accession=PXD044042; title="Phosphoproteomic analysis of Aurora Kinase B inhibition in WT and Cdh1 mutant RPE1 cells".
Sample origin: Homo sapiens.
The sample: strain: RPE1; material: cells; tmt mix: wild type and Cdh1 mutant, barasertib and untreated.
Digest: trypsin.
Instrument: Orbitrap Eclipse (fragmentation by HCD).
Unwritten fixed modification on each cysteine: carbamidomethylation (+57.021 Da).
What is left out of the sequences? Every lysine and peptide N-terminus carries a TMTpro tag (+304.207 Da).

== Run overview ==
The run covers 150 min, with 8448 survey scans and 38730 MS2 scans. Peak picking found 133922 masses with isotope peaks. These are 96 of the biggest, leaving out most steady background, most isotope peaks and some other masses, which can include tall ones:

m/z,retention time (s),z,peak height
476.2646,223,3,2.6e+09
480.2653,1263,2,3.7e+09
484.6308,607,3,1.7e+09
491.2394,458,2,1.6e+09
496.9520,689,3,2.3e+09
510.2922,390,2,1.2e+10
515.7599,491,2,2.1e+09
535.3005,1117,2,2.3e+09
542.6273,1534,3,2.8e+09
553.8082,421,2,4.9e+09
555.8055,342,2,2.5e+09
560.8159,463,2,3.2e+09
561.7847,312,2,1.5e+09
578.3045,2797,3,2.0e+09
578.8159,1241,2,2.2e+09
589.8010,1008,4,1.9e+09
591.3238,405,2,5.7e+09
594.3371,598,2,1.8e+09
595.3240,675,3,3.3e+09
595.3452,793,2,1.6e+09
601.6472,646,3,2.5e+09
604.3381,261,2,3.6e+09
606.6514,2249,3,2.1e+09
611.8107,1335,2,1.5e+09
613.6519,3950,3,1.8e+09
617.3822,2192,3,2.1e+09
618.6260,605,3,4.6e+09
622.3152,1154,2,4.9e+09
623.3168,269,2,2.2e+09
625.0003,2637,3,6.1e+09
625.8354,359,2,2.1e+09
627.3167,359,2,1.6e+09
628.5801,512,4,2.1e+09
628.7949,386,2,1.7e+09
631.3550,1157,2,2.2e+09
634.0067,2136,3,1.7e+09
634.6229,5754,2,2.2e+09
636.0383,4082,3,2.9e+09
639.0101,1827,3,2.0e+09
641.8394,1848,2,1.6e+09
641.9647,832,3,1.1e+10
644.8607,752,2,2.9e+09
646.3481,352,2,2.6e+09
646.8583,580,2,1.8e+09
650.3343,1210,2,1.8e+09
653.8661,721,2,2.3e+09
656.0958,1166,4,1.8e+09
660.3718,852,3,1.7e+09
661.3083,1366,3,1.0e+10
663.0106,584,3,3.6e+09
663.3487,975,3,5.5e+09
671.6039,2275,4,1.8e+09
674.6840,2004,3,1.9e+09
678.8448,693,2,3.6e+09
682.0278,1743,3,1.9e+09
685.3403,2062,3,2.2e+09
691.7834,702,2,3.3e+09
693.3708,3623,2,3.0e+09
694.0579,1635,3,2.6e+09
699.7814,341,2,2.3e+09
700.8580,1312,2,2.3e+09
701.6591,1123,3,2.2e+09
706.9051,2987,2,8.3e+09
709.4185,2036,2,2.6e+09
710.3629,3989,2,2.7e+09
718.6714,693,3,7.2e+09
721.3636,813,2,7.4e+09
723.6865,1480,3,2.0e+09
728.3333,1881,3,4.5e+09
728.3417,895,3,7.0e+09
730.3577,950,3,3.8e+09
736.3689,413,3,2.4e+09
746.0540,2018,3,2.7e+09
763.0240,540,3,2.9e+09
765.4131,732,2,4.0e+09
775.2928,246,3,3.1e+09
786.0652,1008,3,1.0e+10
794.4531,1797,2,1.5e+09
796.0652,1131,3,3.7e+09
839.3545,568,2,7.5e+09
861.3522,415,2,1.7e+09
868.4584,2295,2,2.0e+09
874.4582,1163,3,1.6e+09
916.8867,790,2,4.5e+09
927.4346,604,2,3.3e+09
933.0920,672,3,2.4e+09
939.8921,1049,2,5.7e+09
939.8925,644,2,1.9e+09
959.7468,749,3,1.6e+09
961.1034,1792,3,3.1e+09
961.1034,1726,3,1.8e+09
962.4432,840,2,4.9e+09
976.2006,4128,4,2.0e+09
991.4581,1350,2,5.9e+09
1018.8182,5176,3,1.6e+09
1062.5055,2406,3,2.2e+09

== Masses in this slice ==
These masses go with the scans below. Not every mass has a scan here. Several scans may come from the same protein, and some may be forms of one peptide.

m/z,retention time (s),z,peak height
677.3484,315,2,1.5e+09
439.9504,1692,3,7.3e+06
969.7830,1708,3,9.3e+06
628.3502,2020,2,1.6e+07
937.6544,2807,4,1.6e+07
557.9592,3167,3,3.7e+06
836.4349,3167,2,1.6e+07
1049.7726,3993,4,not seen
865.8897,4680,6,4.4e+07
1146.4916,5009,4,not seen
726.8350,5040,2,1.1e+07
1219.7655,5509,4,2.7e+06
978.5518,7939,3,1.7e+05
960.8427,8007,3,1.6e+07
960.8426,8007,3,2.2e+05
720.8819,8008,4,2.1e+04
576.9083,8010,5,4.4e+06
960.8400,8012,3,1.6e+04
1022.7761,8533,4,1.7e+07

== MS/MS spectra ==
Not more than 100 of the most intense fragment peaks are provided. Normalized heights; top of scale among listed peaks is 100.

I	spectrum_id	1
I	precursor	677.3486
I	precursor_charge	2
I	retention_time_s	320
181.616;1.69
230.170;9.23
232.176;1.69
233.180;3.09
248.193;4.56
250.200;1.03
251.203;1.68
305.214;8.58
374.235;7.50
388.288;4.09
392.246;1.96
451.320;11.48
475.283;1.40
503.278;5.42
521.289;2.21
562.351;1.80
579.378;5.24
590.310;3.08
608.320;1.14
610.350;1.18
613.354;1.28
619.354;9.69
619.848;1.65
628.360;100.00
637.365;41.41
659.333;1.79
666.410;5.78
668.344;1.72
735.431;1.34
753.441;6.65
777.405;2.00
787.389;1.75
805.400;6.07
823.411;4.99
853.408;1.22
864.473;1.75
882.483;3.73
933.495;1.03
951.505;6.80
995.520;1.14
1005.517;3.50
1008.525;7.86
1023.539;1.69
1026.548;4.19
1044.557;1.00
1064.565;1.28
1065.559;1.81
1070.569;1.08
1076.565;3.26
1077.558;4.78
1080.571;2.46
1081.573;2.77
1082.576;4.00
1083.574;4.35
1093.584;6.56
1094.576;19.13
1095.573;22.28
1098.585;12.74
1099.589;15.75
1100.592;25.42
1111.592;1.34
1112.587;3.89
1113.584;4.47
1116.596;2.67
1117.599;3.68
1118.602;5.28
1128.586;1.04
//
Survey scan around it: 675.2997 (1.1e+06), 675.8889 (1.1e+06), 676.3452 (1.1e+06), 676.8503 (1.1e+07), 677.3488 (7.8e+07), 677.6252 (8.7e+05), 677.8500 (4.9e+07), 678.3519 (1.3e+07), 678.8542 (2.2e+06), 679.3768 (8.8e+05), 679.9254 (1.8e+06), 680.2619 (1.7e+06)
Peak identities: {"451.32": "y1 +K", "579.38": "y3 +GA", "666.41": "y4 +S", "882.48": "y6 +TD", "562.35": "y3-17", "864.47": "y6-18", "475.28": "b2-98", "590.31": "b3-98", "805.40": "b6-98", "628.36": "precursor-98^2", "668.34": "precursor-18^2", "305.21": "whole tag"}
Interpretation: S(+79.97)TDSGAK, probability 70%; or ST(+79.97)DSGAK, probability 25%
Protein: Zinc finger ZZ-type and EF-hand domain-containing protein 1 (ZZEF1, O43149)

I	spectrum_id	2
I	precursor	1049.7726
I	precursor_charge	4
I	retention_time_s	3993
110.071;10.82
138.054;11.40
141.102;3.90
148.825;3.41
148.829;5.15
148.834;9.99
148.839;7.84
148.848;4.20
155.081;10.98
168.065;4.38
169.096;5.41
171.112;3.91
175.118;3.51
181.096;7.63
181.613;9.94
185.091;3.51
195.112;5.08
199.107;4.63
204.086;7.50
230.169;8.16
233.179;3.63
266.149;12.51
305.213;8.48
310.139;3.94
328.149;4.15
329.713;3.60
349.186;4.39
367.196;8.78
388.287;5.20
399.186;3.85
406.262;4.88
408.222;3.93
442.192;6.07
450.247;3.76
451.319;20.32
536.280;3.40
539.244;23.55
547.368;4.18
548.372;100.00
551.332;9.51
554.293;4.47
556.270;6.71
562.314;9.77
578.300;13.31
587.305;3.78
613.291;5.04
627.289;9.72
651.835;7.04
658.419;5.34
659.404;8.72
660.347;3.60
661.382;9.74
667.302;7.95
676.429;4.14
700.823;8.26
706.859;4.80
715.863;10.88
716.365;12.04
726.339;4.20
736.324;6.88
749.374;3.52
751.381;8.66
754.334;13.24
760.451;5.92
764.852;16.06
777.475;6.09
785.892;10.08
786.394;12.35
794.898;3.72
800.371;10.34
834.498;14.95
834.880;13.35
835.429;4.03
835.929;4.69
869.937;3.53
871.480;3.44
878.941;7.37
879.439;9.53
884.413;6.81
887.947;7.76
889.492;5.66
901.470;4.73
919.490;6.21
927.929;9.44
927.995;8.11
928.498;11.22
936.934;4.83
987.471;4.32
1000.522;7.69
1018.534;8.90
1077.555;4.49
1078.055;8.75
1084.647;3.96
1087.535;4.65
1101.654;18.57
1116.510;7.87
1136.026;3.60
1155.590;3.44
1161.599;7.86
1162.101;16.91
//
Peak identities: {"451.32": "y1 +K", "548.37": "y2 +P", "676.43": "y3 +Q", "777.48": "y4 +T", "834.50": "y5 +G", "1101.65": "y8 +PGL", "551.33": "y8^2", "928.00": "y16^2", "406.26": "b1 +T", "987.47": "b6", "1116.51": "b7 +E", "627.29": "b8^2 +H", "700.82": "b9^2 +F", "764.85": "b10^2 +Q", "800.37": "b11^2 +A", "936.93": "b14^2 +SVS", "1136.03": "b18^2", "658.42": "y3-18", "659.40": "y3-17", "919.49": "y16-17^2", "562.31": "b3-98", "661.38": "b4-98", "760.45": "b5-98", "889.49": "b6-98", "1018.53": "b7-98", "1155.59": "b8-98", "578.30": "b8-98^2", "651.84": "b9-98^2", "715.86": "b10-98^2", "751.38": "b11-98^2", "794.90": "b12-98^2", "834.88": "b12-18^2", "884.41": "b13-18^2", "887.95": "b14-98^2", "927.93": "b14-18^2", "141.10": "int. AP-28", "155.08": "int. PG", "169.10": "int. AP", "171.11": "int. GL", "181.10": "int. PT-18", "185.09": "int. SP", "195.11": "int. PP", "199.11": "int. PT", "266.15": "int. APP", "310.14": "int. PTE-18", "328.15": "int. PTE", "367.20": "int. PPAT", "399.19": "int. PTEA", "442.19": "int. PATGD", "539.24": "int. PPATGD", "554.29": "int. PGLGTQ", "110.07": "imm. H", "305.21": "whole tag", "716.37": "b10-98^2 isotope", "928.50": "y16^2 isotope"}
Interpretation: TSS(+79.97)VVEEHFQASVSPTEAAPPATGDQSPGLGTQPK, probability 55%; or TS(+79.97)SVVEEHFQASVSPTEAAPPATGDQSPGLGTQPK, probability 40%
Protein: Zinc finger ZZ-type and EF-hand domain-containing protein 1 (ZZEF1, O43149)

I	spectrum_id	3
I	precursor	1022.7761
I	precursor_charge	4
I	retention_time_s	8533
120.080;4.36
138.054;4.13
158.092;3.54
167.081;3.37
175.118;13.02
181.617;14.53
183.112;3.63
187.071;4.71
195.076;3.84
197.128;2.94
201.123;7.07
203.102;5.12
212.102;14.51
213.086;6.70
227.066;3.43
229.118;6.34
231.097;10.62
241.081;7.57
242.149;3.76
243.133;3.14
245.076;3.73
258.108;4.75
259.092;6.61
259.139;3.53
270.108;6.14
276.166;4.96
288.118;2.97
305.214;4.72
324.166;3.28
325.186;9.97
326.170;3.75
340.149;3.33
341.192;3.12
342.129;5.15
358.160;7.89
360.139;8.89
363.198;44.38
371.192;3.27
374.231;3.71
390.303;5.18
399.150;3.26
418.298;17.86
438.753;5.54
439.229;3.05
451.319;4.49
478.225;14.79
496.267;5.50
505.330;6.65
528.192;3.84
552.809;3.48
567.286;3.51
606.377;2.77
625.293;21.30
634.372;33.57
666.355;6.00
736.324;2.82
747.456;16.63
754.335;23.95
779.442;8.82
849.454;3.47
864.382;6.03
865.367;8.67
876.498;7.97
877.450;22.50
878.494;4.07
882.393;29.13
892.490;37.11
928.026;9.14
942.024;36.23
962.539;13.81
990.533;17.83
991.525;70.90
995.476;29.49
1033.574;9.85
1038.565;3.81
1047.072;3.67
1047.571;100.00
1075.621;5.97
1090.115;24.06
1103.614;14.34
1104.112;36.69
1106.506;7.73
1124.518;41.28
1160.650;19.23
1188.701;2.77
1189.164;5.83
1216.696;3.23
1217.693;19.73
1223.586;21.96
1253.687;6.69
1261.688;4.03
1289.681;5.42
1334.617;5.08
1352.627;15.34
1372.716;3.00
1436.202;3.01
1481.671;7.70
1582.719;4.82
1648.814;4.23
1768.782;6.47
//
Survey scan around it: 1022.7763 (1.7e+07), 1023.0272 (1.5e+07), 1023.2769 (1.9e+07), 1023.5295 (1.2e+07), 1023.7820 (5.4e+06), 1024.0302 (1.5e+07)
Peak identities: {"175.12": "y1 +R", "276.17": "y2 +T", "363.20": "y3 +S", "478.23": "y4 +D", "625.29": "y5 +F", "754.34": "y6 +E", "882.39": "y7 +Q", "995.48": "y8 +L", "1124.52": "y9 +E", "1223.59": "y10 +V", "1352.63": "y11 +E", "1481.67": "y12 +E", "1582.72": "y13 +T", "1768.78": "y15 +GE", "1436.20": "y25^2", "418.30": "b1 +L", "505.33": "b2 +S", "634.37": "b3 +E", "747.46": "b4 +L", "876.50": "b5 +E", "991.53": "b6 +D", "1217.69": "b8 +LL", "779.44": "b11^2 +PSR", "892.49": "b13^2 +PE", "942.02": "b14^2 +V", "1047.57": "b16^2 +PN", "1104.11": "b17^2 +I", "1160.65": "b18^2 +I", "1189.16": "b19^2 +G", "1253.69": "b20^2 +E", "158.09": "y1-17", "259.14": "y2-17", "736.32": "y6-18", "864.38": "y7-18", "865.37": "y7-17", "1106.51": "y9-18", "1334.62": "y11-18", "1038.57": "b16-18^2", "390.30": "a1", "606.38": "a3", "187.07": "int. GE", "197.13": "int. VP", "201.12": "int. DL-28", "203.10": "int. ET-28", "212.10": "int. PN", "213.09": "int. ET-18", "227.07": "int. ED-18", "229.12": "int. DL", "231.10": "int. ET", "241.08": "int. EE-18", "242.15": "int. LQ", "243.13": "int. EL", "245.08": "int. ED", "258.11": "int. QE", "259.09": "int. EE", "270.11": "int. GET-18", "288.12": "int. GET", "325.19": "int. PNI", "326.17": "int. PEV", "340.15": "int. LED-18", "341.19": "int. PSR", "342.13": "int. ETE-18", "358.16": "int. LED", "360.14": "int. ETE", "371.19": "int. ELQ", "567.29": "int. PSRPE", "666.36": "int. PSRPEV", "120.08": "imm. F", "305.21": "whole tag"}
Interpretation: LSELEDLLPSRPEVPNIIGETEEVELQEFDSTR, probability 99%
Protein: DnaJ homolog subfamily A member 2 (DNAJA2, O60884)

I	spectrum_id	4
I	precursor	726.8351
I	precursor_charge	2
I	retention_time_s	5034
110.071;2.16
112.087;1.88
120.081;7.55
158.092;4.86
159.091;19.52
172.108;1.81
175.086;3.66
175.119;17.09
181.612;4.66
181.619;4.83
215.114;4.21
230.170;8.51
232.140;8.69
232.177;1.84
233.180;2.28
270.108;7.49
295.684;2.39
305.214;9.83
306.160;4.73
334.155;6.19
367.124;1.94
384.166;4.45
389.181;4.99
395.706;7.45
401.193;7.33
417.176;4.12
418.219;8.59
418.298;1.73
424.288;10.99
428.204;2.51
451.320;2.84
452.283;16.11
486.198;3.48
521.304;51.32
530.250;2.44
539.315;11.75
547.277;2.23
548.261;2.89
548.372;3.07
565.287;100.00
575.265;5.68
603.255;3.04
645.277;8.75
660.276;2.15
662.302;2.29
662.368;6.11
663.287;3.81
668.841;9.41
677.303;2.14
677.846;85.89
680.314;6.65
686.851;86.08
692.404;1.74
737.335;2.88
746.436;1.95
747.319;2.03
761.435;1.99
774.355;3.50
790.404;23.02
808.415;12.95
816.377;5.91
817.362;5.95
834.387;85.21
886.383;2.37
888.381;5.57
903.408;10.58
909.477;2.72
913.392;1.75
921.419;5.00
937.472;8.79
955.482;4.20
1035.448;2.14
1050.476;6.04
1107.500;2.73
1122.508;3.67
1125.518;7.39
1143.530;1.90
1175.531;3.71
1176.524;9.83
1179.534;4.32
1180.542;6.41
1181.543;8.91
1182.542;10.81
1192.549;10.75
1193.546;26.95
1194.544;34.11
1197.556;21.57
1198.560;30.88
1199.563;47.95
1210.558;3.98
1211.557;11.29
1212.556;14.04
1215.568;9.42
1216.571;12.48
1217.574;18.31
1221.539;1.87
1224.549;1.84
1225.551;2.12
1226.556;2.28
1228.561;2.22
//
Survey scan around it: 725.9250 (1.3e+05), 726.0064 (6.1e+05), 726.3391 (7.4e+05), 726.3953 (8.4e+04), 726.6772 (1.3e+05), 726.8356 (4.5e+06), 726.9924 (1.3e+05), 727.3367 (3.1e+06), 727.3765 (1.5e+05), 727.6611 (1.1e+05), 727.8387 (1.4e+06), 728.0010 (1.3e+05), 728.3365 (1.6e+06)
Peak identities: {"175.12": "y1 +R", "232.14": "y2 +G", "418.22": "y3 +W", "565.29": "y4 +F", "680.31": "y5 +D", "737.34": "y6 +G", "834.39": "y7 +P", "452.28": "b1 +F", "888.38": "b5", "1035.45": "b6 +F", "1221.54": "b7 +W", "158.09": "y1-17", "215.11": "y2-17", "401.19": "y3-17", "547.28": "y4-18", "548.26": "y4-17", "662.30": "y5-18", "663.29": "y5-17", "816.38": "y7-18", "817.36": "y7-17", "903.41": "y8-98", "521.30": "b2-98", "790.40": "b5-98", "937.47": "b6-98", "424.29": "a1", "677.85": "precursor-98^2", "270.11": "int. PGD", "306.16": "int. FW-28", "334.16": "int. FW", "417.18": "int. PGDF", "603.26": "int. PGDFW", "660.28": "int. PGDFWG", "112.09": "imm. R-17", "120.08": "imm. F", "159.09": "imm. W", "305.21": "whole tag"}
Interpretation: FS(+79.97)PGDFWGR, probability 99%
Protein: Ribosomal protein S6 kinase beta-1 (RPS6KB1, P23443)

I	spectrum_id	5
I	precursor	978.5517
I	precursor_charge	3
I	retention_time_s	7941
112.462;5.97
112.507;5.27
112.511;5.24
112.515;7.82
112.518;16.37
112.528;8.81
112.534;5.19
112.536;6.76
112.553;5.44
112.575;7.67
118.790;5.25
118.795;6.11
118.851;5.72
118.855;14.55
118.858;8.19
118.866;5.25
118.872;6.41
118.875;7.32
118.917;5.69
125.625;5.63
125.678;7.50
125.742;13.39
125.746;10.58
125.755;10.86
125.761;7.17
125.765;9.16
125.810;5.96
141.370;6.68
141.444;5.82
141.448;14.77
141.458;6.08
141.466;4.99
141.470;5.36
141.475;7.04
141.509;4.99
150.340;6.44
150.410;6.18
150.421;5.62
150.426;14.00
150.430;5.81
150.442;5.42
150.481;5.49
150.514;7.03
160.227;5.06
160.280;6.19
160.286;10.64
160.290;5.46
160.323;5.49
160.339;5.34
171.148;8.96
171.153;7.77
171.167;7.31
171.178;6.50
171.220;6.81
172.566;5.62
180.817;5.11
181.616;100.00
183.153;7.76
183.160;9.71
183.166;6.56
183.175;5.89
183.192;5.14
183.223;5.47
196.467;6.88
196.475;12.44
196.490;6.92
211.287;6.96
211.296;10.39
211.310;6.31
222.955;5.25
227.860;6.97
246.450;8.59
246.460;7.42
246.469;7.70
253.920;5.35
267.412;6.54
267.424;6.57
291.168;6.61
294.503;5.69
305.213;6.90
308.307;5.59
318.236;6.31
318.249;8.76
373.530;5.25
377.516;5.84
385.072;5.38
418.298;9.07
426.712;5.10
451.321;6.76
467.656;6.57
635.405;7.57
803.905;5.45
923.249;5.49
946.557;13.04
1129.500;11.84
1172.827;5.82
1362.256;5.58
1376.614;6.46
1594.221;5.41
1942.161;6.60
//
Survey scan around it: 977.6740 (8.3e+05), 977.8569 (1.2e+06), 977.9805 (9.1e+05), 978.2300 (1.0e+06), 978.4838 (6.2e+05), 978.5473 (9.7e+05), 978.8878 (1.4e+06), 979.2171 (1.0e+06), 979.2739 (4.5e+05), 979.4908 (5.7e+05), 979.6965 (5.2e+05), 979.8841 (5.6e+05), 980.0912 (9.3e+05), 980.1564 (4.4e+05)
Peak identities: no ion series assigned
Interpretation: unidentified

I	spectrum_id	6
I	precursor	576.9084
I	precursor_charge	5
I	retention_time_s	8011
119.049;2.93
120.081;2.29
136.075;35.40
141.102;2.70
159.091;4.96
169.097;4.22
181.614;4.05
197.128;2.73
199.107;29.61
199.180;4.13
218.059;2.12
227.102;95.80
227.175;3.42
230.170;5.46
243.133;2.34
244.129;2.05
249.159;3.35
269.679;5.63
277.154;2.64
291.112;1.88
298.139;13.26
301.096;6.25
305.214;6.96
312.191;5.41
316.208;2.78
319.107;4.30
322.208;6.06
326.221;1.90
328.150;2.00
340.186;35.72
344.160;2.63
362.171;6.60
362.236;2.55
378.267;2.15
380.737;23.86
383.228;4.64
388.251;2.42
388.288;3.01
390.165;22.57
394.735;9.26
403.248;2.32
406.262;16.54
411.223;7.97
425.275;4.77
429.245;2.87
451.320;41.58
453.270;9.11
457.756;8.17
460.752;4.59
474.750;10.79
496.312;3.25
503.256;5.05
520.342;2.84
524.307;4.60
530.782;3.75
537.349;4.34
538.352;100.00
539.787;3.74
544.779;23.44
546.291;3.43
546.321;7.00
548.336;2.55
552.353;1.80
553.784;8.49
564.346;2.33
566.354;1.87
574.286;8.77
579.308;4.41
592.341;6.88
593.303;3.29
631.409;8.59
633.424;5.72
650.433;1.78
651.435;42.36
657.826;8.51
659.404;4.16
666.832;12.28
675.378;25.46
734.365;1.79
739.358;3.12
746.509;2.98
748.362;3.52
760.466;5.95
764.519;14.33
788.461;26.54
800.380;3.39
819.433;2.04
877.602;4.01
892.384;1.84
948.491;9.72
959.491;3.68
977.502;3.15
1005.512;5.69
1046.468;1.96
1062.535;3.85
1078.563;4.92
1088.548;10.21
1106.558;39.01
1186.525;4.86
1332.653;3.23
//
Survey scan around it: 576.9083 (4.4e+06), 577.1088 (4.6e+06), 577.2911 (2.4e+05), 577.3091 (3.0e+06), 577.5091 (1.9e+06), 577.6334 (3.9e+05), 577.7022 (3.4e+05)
Peak identities: {"451.32": "y1 +K", "538.35": "y2 +S", "269.68": "y2^2", "651.44": "y3 +L", "326.22": "y3^2", "764.52": "y4 +I", "877.60": "y5 +I", "552.35": "y7^2 +PE", "406.26": "b1 +T", "592.34": "b2 +W", "1046.47": "b5 +T(+79.97)LC", "520.34": "y2-18", "633.42": "y3-18", "746.51": "y4-18", "675.38": "b3-98", "788.46": "b4-98", "948.49": "b5-98", "1005.51": "b6-98", "1106.56": "b7-98", "1186.53": "b7-18", "1332.65": "b9-98", "378.27": "a1", "564.35": "a2", "141.10": "int. AP-28", "169.10": "int. AP", "199.11": "int. TP", "199.18": "int. II-28", "218.06": "int. CG", "227.10": "int. PE", "227.18": "int. II", "243.13": "int. EI", "249.16": "int. YL-28", "277.15": "int. YL", "298.14": "int. APE", "301.10": "int. CGT-18", "319.11": "int. CGT", "328.15": "int. TPE", "340.19": "int. PEI", "390.17": "int. PEY", "411.22": "int. LAPE", "453.27": "int. PEII", "566.35": "int. PEIIL", "574.29": "int. PEYLA", "136.08": "imm. Y", "159.09": "imm. W", "305.21": "whole tag"}
Interpretation: TWT(+79.97)LCGTPEYLAPEIILSK, probability 99%
Protein: cAMP-dependent protein kinase catalytic subunit alpha (PRKACA, P17612) (or a close relative)

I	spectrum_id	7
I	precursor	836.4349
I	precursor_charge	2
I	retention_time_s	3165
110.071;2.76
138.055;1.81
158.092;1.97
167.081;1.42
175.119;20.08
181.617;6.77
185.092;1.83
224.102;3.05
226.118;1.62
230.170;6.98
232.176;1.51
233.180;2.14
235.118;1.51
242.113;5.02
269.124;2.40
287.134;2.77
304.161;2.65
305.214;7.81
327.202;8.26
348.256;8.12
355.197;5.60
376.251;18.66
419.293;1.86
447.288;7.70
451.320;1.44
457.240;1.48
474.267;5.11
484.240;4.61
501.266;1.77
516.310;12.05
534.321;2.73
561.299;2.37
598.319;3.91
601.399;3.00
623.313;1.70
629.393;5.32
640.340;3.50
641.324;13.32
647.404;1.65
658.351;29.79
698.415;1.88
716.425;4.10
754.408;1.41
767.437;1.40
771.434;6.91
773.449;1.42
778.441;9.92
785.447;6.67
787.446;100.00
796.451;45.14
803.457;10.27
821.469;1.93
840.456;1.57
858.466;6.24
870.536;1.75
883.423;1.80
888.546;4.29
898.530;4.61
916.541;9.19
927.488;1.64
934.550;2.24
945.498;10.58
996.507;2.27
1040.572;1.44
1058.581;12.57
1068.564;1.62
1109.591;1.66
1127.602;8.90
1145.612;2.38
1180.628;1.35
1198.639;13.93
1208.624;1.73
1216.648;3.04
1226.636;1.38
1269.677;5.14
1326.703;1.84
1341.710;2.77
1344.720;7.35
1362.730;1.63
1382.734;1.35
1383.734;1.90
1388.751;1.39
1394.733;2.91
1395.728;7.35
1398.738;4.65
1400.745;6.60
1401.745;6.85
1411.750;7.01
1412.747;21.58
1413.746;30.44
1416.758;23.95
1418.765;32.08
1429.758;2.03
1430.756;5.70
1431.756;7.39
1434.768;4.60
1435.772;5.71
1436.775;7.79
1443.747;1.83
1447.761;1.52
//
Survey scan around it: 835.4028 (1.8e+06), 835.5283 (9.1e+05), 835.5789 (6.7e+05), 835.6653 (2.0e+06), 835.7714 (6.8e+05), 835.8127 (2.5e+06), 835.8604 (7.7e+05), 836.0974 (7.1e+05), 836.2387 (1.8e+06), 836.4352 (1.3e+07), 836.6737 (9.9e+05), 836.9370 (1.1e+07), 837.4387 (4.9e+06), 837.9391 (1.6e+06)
Peak identities: {"175.12": "y1 +R", "304.16": "y2 +E", "474.27": "y4 +GI", "561.30": "y5 +S", "658.35": "y6 +P", "771.43": "y7 +I", "858.47": "y8 +S", "945.50": "y9 +S", "1058.58": "y10 +L", "376.25": "b1 +A", "447.29": "b2 +A", "158.09": "y1-17", "287.13": "y2-17", "457.24": "y4-17", "640.34": "y6-18", "641.32": "y6-17", "754.41": "y7-17", "840.46": "y8-18", "927.49": "y9-18", "1040.57": "y10-18", "1127.60": "y11-98", "1198.64": "y12-98", "516.31": "b3-98", "629.39": "b4-98", "716.43": "b5-98", "803.46": "b6-98", "883.42": "b6-18", "916.54": "b7-98", "996.51": "b7-18", "348.26": "a1", "419.29": "a2", "787.45": "precursor-98^2", "167.08": "int. PS-18", "185.09": "int. PS", "224.10": "int. PSG-18", "242.11": "int. PSG", "355.20": "int. IPSG", "484.24": "int. PSGIE", "305.21": "whole tag"}
Interpretation: AAS(+79.97)LSSIPSGIER, probability 95%
Protein: Isoform 8 of Dystonin (DST, Q03001-13)

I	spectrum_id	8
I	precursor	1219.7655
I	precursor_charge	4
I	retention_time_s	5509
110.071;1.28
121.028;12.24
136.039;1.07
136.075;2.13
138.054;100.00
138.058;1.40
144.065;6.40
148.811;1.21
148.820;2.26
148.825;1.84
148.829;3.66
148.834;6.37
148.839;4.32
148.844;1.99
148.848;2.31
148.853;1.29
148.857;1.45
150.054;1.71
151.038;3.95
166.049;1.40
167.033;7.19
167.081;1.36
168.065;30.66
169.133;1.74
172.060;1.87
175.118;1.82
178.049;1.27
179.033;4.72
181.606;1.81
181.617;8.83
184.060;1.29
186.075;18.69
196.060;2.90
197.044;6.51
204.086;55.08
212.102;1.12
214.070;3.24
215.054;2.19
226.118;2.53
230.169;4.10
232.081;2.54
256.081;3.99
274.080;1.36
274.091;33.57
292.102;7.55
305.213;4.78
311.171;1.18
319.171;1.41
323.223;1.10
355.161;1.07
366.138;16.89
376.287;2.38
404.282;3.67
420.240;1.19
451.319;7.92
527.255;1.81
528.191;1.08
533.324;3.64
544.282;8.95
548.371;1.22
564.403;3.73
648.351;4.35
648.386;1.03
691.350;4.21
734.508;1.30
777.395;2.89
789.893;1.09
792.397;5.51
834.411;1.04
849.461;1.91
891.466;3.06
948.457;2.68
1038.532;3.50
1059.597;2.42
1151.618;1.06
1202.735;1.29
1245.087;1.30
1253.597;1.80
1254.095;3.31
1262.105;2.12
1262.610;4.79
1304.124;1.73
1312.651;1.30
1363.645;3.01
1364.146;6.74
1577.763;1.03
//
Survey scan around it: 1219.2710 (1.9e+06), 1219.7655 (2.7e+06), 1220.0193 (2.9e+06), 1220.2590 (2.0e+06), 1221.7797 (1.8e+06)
Peak identities: {"175.12": "y1 +R", "319.17": "y3 +GS", "544.28": "y5 +PQ", "691.35": "y6 +F", "792.40": "y7 +T", "891.47": "y8 +V", "1038.53": "y9 +F", "1151.62": "y10 +L", "404.28": "b1 +V", "533.32": "b2 +E", "648.35": "b3 +D", "777.40": "b4 +E", "834.41": "b5 +G", "948.46": "b6 +N", "527.26": "y5-17", "376.29": "a1", "138.05": "ox HexNAc fragment", "144.07": "ox HexNAc fragment", "168.07": "ox HexNAc-2H2O", "186.08": "ox HexNAc-H2O", "204.09": "ox HexNAc", "366.14": "ox HexHexNAc", "528.19": "ox Hex2HexNAc", "1262.11": "Y0^2", "1363.65": "Y1^2", "226.12": "int. PQ", "136.08": "imm. Y", "305.21": "whole tag", "1262.61": "Y0^2 isotope", "1364.15": "Y1^2 isotope"}
Interpretation: VEDEGNYTCLFVTFPQGSR carrying about 2353 Da of N-glycan of unsettled composition, probability 90%
Protein: Poliovirus receptor (PVR, P15151)

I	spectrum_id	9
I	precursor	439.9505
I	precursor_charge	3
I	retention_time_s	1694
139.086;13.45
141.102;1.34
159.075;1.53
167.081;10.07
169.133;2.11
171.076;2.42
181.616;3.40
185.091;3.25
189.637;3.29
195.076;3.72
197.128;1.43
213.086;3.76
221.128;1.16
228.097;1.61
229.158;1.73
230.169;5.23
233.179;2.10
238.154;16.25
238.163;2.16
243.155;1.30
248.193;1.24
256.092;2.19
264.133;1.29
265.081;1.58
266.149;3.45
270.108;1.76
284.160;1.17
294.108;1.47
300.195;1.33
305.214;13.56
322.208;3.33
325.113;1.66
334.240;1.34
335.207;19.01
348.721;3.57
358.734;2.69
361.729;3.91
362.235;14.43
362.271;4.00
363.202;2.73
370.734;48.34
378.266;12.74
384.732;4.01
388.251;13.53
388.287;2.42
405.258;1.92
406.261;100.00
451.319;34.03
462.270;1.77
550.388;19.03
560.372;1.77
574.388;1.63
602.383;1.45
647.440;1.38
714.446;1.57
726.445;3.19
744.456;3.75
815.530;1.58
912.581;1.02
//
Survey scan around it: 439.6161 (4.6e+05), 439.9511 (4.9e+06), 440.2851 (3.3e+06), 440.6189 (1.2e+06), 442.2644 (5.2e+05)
Peak identities: {"451.32": "y1 +K", "550.39": "y2 +V", "647.44": "y3 +P", "358.73": "y4^2 +S(-18.01)", "815.53": "y5 +V", "912.58": "y6 +P", "406.26": "b1 +T", "602.38": "b3 +PV", "378.27": "a1", "574.39": "a3", "139.09": "int. S(-18.01)P-28", "167.08": "int. S(-18.01)P", "169.13": "int. PV-28", "197.13": "int. PV", "266.15": "int. PVS(-18.01)", "363.20": "int. PVS(-18.01)P", "462.27": "int. PVS(-18.01)PV", "305.21": "whole tag"}
Interpretation: TPVS(-18.01)PVK, probability 90%
Protein: Ribosomal protein S6 kinase beta-1 (RPS6KB1, P23443) (or a close relative)

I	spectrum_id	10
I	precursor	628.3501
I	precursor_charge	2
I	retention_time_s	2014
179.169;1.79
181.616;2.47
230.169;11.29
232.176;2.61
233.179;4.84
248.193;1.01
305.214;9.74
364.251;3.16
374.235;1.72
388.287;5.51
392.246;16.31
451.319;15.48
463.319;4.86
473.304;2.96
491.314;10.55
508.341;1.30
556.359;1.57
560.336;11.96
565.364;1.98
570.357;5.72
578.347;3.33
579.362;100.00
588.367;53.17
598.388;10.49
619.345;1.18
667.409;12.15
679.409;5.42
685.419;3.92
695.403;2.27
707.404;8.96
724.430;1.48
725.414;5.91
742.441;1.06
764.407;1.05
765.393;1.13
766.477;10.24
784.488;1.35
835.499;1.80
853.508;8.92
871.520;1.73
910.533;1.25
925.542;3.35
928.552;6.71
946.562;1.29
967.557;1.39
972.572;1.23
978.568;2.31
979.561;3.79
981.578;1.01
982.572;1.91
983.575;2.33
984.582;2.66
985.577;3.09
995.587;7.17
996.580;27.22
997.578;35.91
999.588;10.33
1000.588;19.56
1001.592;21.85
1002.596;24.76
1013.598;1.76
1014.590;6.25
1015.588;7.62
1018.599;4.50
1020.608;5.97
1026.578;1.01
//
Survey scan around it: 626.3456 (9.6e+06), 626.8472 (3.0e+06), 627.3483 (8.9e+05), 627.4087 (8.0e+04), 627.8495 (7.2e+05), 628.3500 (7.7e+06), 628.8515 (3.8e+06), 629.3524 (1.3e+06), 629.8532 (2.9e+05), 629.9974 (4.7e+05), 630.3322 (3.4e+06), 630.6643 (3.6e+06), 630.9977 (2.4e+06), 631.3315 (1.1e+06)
Peak identities: no ion series assigned
Interpretation: unassigned

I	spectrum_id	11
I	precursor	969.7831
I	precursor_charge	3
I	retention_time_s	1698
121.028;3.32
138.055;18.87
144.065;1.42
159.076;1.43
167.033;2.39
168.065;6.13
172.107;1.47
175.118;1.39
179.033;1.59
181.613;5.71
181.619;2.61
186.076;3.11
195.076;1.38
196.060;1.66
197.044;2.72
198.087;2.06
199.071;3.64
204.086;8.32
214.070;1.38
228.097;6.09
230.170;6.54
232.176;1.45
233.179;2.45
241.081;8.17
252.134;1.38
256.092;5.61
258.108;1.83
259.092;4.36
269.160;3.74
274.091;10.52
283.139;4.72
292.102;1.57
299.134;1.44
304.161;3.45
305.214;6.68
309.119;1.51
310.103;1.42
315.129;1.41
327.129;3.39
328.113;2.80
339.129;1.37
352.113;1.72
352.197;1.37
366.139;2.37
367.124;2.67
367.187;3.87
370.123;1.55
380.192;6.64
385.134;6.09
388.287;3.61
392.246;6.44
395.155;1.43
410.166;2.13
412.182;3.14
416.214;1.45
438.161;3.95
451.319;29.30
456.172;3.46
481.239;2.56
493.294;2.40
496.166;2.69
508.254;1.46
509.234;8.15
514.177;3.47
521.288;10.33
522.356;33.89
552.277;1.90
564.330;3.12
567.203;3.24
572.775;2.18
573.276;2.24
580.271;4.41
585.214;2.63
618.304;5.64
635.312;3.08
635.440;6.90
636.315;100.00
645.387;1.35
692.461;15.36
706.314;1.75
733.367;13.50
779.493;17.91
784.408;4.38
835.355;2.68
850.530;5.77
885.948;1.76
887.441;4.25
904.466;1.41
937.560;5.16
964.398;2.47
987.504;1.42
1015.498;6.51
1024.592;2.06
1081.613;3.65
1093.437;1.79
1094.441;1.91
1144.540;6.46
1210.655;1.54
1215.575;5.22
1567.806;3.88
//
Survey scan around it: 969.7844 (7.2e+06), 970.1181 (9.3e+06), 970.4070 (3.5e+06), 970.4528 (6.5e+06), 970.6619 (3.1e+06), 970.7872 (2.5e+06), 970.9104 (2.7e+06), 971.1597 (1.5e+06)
Peak identities: {"451.32": "y1 +K", "522.36": "y2 +A", "635.44": "y3 +L", "692.46": "y4 +G", "779.49": "y5 +S", "850.53": "y6 +A", "937.56": "y7 +S", "1024.59": "y8 +S", "1081.61": "y9 +G", "1210.66": "y10 +E", "392.25": "b1 +S", "521.29": "b2 +E", "636.32": "b3 +D", "733.37": "b4 +P", "887.44": "b6 +PG", "1015.50": "b7 +Q", "1144.54": "b8 +E", "1215.58": "b9 +A", "618.30": "b3-18", "493.29": "a2", "987.50": "a7", "159.08": "int. SA", "241.08": "int. EE-18", "252.13": "int. PPG", "258.11": "int. QE", "259.09": "int. EE", "283.14": "int. PGQ", "315.13": "int. GQE", "380.19": "int. PPGQ", "412.18": "int. PGQE", "509.23": "int. PPGQE", "580.27": "int. PPGQEA", "305.21": "whole tag"}
Interpretation: SEDPPGQEAGS(+79.97)EEEGSSASGLAK, probability 99%
Protein: Clustered mitochondria protein homolog (CLUH, O75153)

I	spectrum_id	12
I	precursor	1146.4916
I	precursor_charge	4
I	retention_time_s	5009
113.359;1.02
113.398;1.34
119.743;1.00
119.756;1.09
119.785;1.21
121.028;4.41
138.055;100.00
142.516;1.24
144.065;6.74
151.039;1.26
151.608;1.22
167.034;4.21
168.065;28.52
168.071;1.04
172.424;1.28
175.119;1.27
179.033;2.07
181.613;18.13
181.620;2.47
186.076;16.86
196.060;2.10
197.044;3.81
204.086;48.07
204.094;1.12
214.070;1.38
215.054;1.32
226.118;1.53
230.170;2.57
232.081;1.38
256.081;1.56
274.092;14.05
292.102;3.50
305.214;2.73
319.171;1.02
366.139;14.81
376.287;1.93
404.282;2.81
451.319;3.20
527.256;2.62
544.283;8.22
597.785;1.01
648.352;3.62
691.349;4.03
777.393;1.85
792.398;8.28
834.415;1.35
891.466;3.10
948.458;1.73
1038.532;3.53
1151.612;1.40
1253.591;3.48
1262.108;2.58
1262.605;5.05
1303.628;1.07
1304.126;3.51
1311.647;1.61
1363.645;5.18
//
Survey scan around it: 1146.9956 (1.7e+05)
Peak identities: {"175.12": "y1 +R", "319.17": "y3 +GS", "544.28": "y5 +PQ", "691.35": "y6 +F", "792.40": "y7 +T", "891.47": "y8 +V", "1038.53": "y9 +F", "1151.61": "y10 +L", "1311.65": "y11 +C", "404.28": "b1 +V", "648.35": "b3 +ED", "777.39": "b4 +E", "834.42": "b5 +G", "948.46": "b6 +N", "527.26": "y5-17", "376.29": "a1", "138.06": "ox HexNAc fragment", "144.07": "ox HexNAc fragment", "168.07": "ox HexNAc-2H2O", "186.08": "ox HexNAc-H2O", "204.09": "ox HexNAc", "274.09": "ox NeuAc-H2O", "292.10": "ox NeuAc", "366.14": "ox HexHexNAc", "1262.11": "Y0^2", "1363.65": "Y1^2", "226.12": "int. PQ", "305.21": "whole tag", "1262.61": "Y0^2 isotope"}
Interpretation: VEDEGNYTCLFVTFPQGSR with an N-glycan of about 2060 Da, composition not settled, probability 90%
Protein: Poliovirus receptor (PVR, P15151)

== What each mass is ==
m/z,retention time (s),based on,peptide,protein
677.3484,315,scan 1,S(+79.97)TDSGAK (site uncertain),ZZEF1
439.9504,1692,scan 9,TPVS(-18.01)PVK,RPS6KB1 (or a close relative)
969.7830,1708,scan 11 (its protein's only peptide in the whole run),SEDPPGQEAGS(+79.97)EEEGSSASGLAK,CLUH (rests on one peptide)
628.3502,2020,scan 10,unassigned,-
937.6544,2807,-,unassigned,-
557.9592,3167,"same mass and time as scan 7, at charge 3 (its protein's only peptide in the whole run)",AAS(+79.97)LSSIPSGIER,DST (rests on one peptide)
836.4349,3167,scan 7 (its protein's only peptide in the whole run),AAS(+79.97)LSSIPSGIER,DST (rests on one peptide)
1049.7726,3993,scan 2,TSS(+79.97)VVEEHFQASVSPTEAAPPATGDQSPGLGTQPK (site uncertain),ZZEF1
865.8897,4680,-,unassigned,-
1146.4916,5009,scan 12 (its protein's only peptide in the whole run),"VEDEGNYTCLFVTFPQGSR, glycosylated (about 2060 Da of glycan, composition uncertain)",PVR (rests on one peptide)
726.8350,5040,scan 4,FS(+79.97)PGDFWGR,RPS6KB1
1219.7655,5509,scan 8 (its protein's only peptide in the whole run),"VEDEGNYTCLFVTFPQGSR with an N-glycan of about 2353 Da, composition not settled",PVR (rests on one peptide)
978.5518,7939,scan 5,unassigned,-
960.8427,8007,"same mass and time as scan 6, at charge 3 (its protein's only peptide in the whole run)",TWT(+79.97)LCGTPEYLAPEIILSK,PRKACA (or a close relative) (rests on one peptide)
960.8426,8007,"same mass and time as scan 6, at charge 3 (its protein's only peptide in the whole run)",TWT(+79.97)LCGTPEYLAPEIILSK,PRKACA (or a close relative) (rests on one peptide)
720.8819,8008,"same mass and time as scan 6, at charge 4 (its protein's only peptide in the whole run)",TWT(+79.97)LCGTPEYLAPEIILSK,PRKACA (or a close relative) (rests on one peptide)
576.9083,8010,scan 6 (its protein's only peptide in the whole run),TWT(+79.97)LCGTPEYLAPEIILSK,PRKACA (or a close relative) (rests on one peptide)
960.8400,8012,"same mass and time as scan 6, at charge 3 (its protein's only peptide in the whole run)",TWT(+79.97)LCGTPEYLAPEIILSK,PRKACA (or a close relative) (rests on one peptide)
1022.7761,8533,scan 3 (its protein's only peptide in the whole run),LSELEDLLPSRPEVPNIIGETEEVELQEFDSTR,DNAJA2 (rests on one peptide)

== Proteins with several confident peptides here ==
- Scans 1 and 2: 2 peptides of Zinc finger ZZ-type and EF-hand domain-containing protein 1 (ZZEF1, O43149). These scans cover residues 981-987 and 1462-1496 of its 2961 residues.
- Scans 4 and 9: 2 peptides of Ribosomal protein S6 kinase beta-1 (RPS6KB1, P23443). These scans cover residues 444-459 of its 525 residues. 1 of the peptides could also come from a close relative.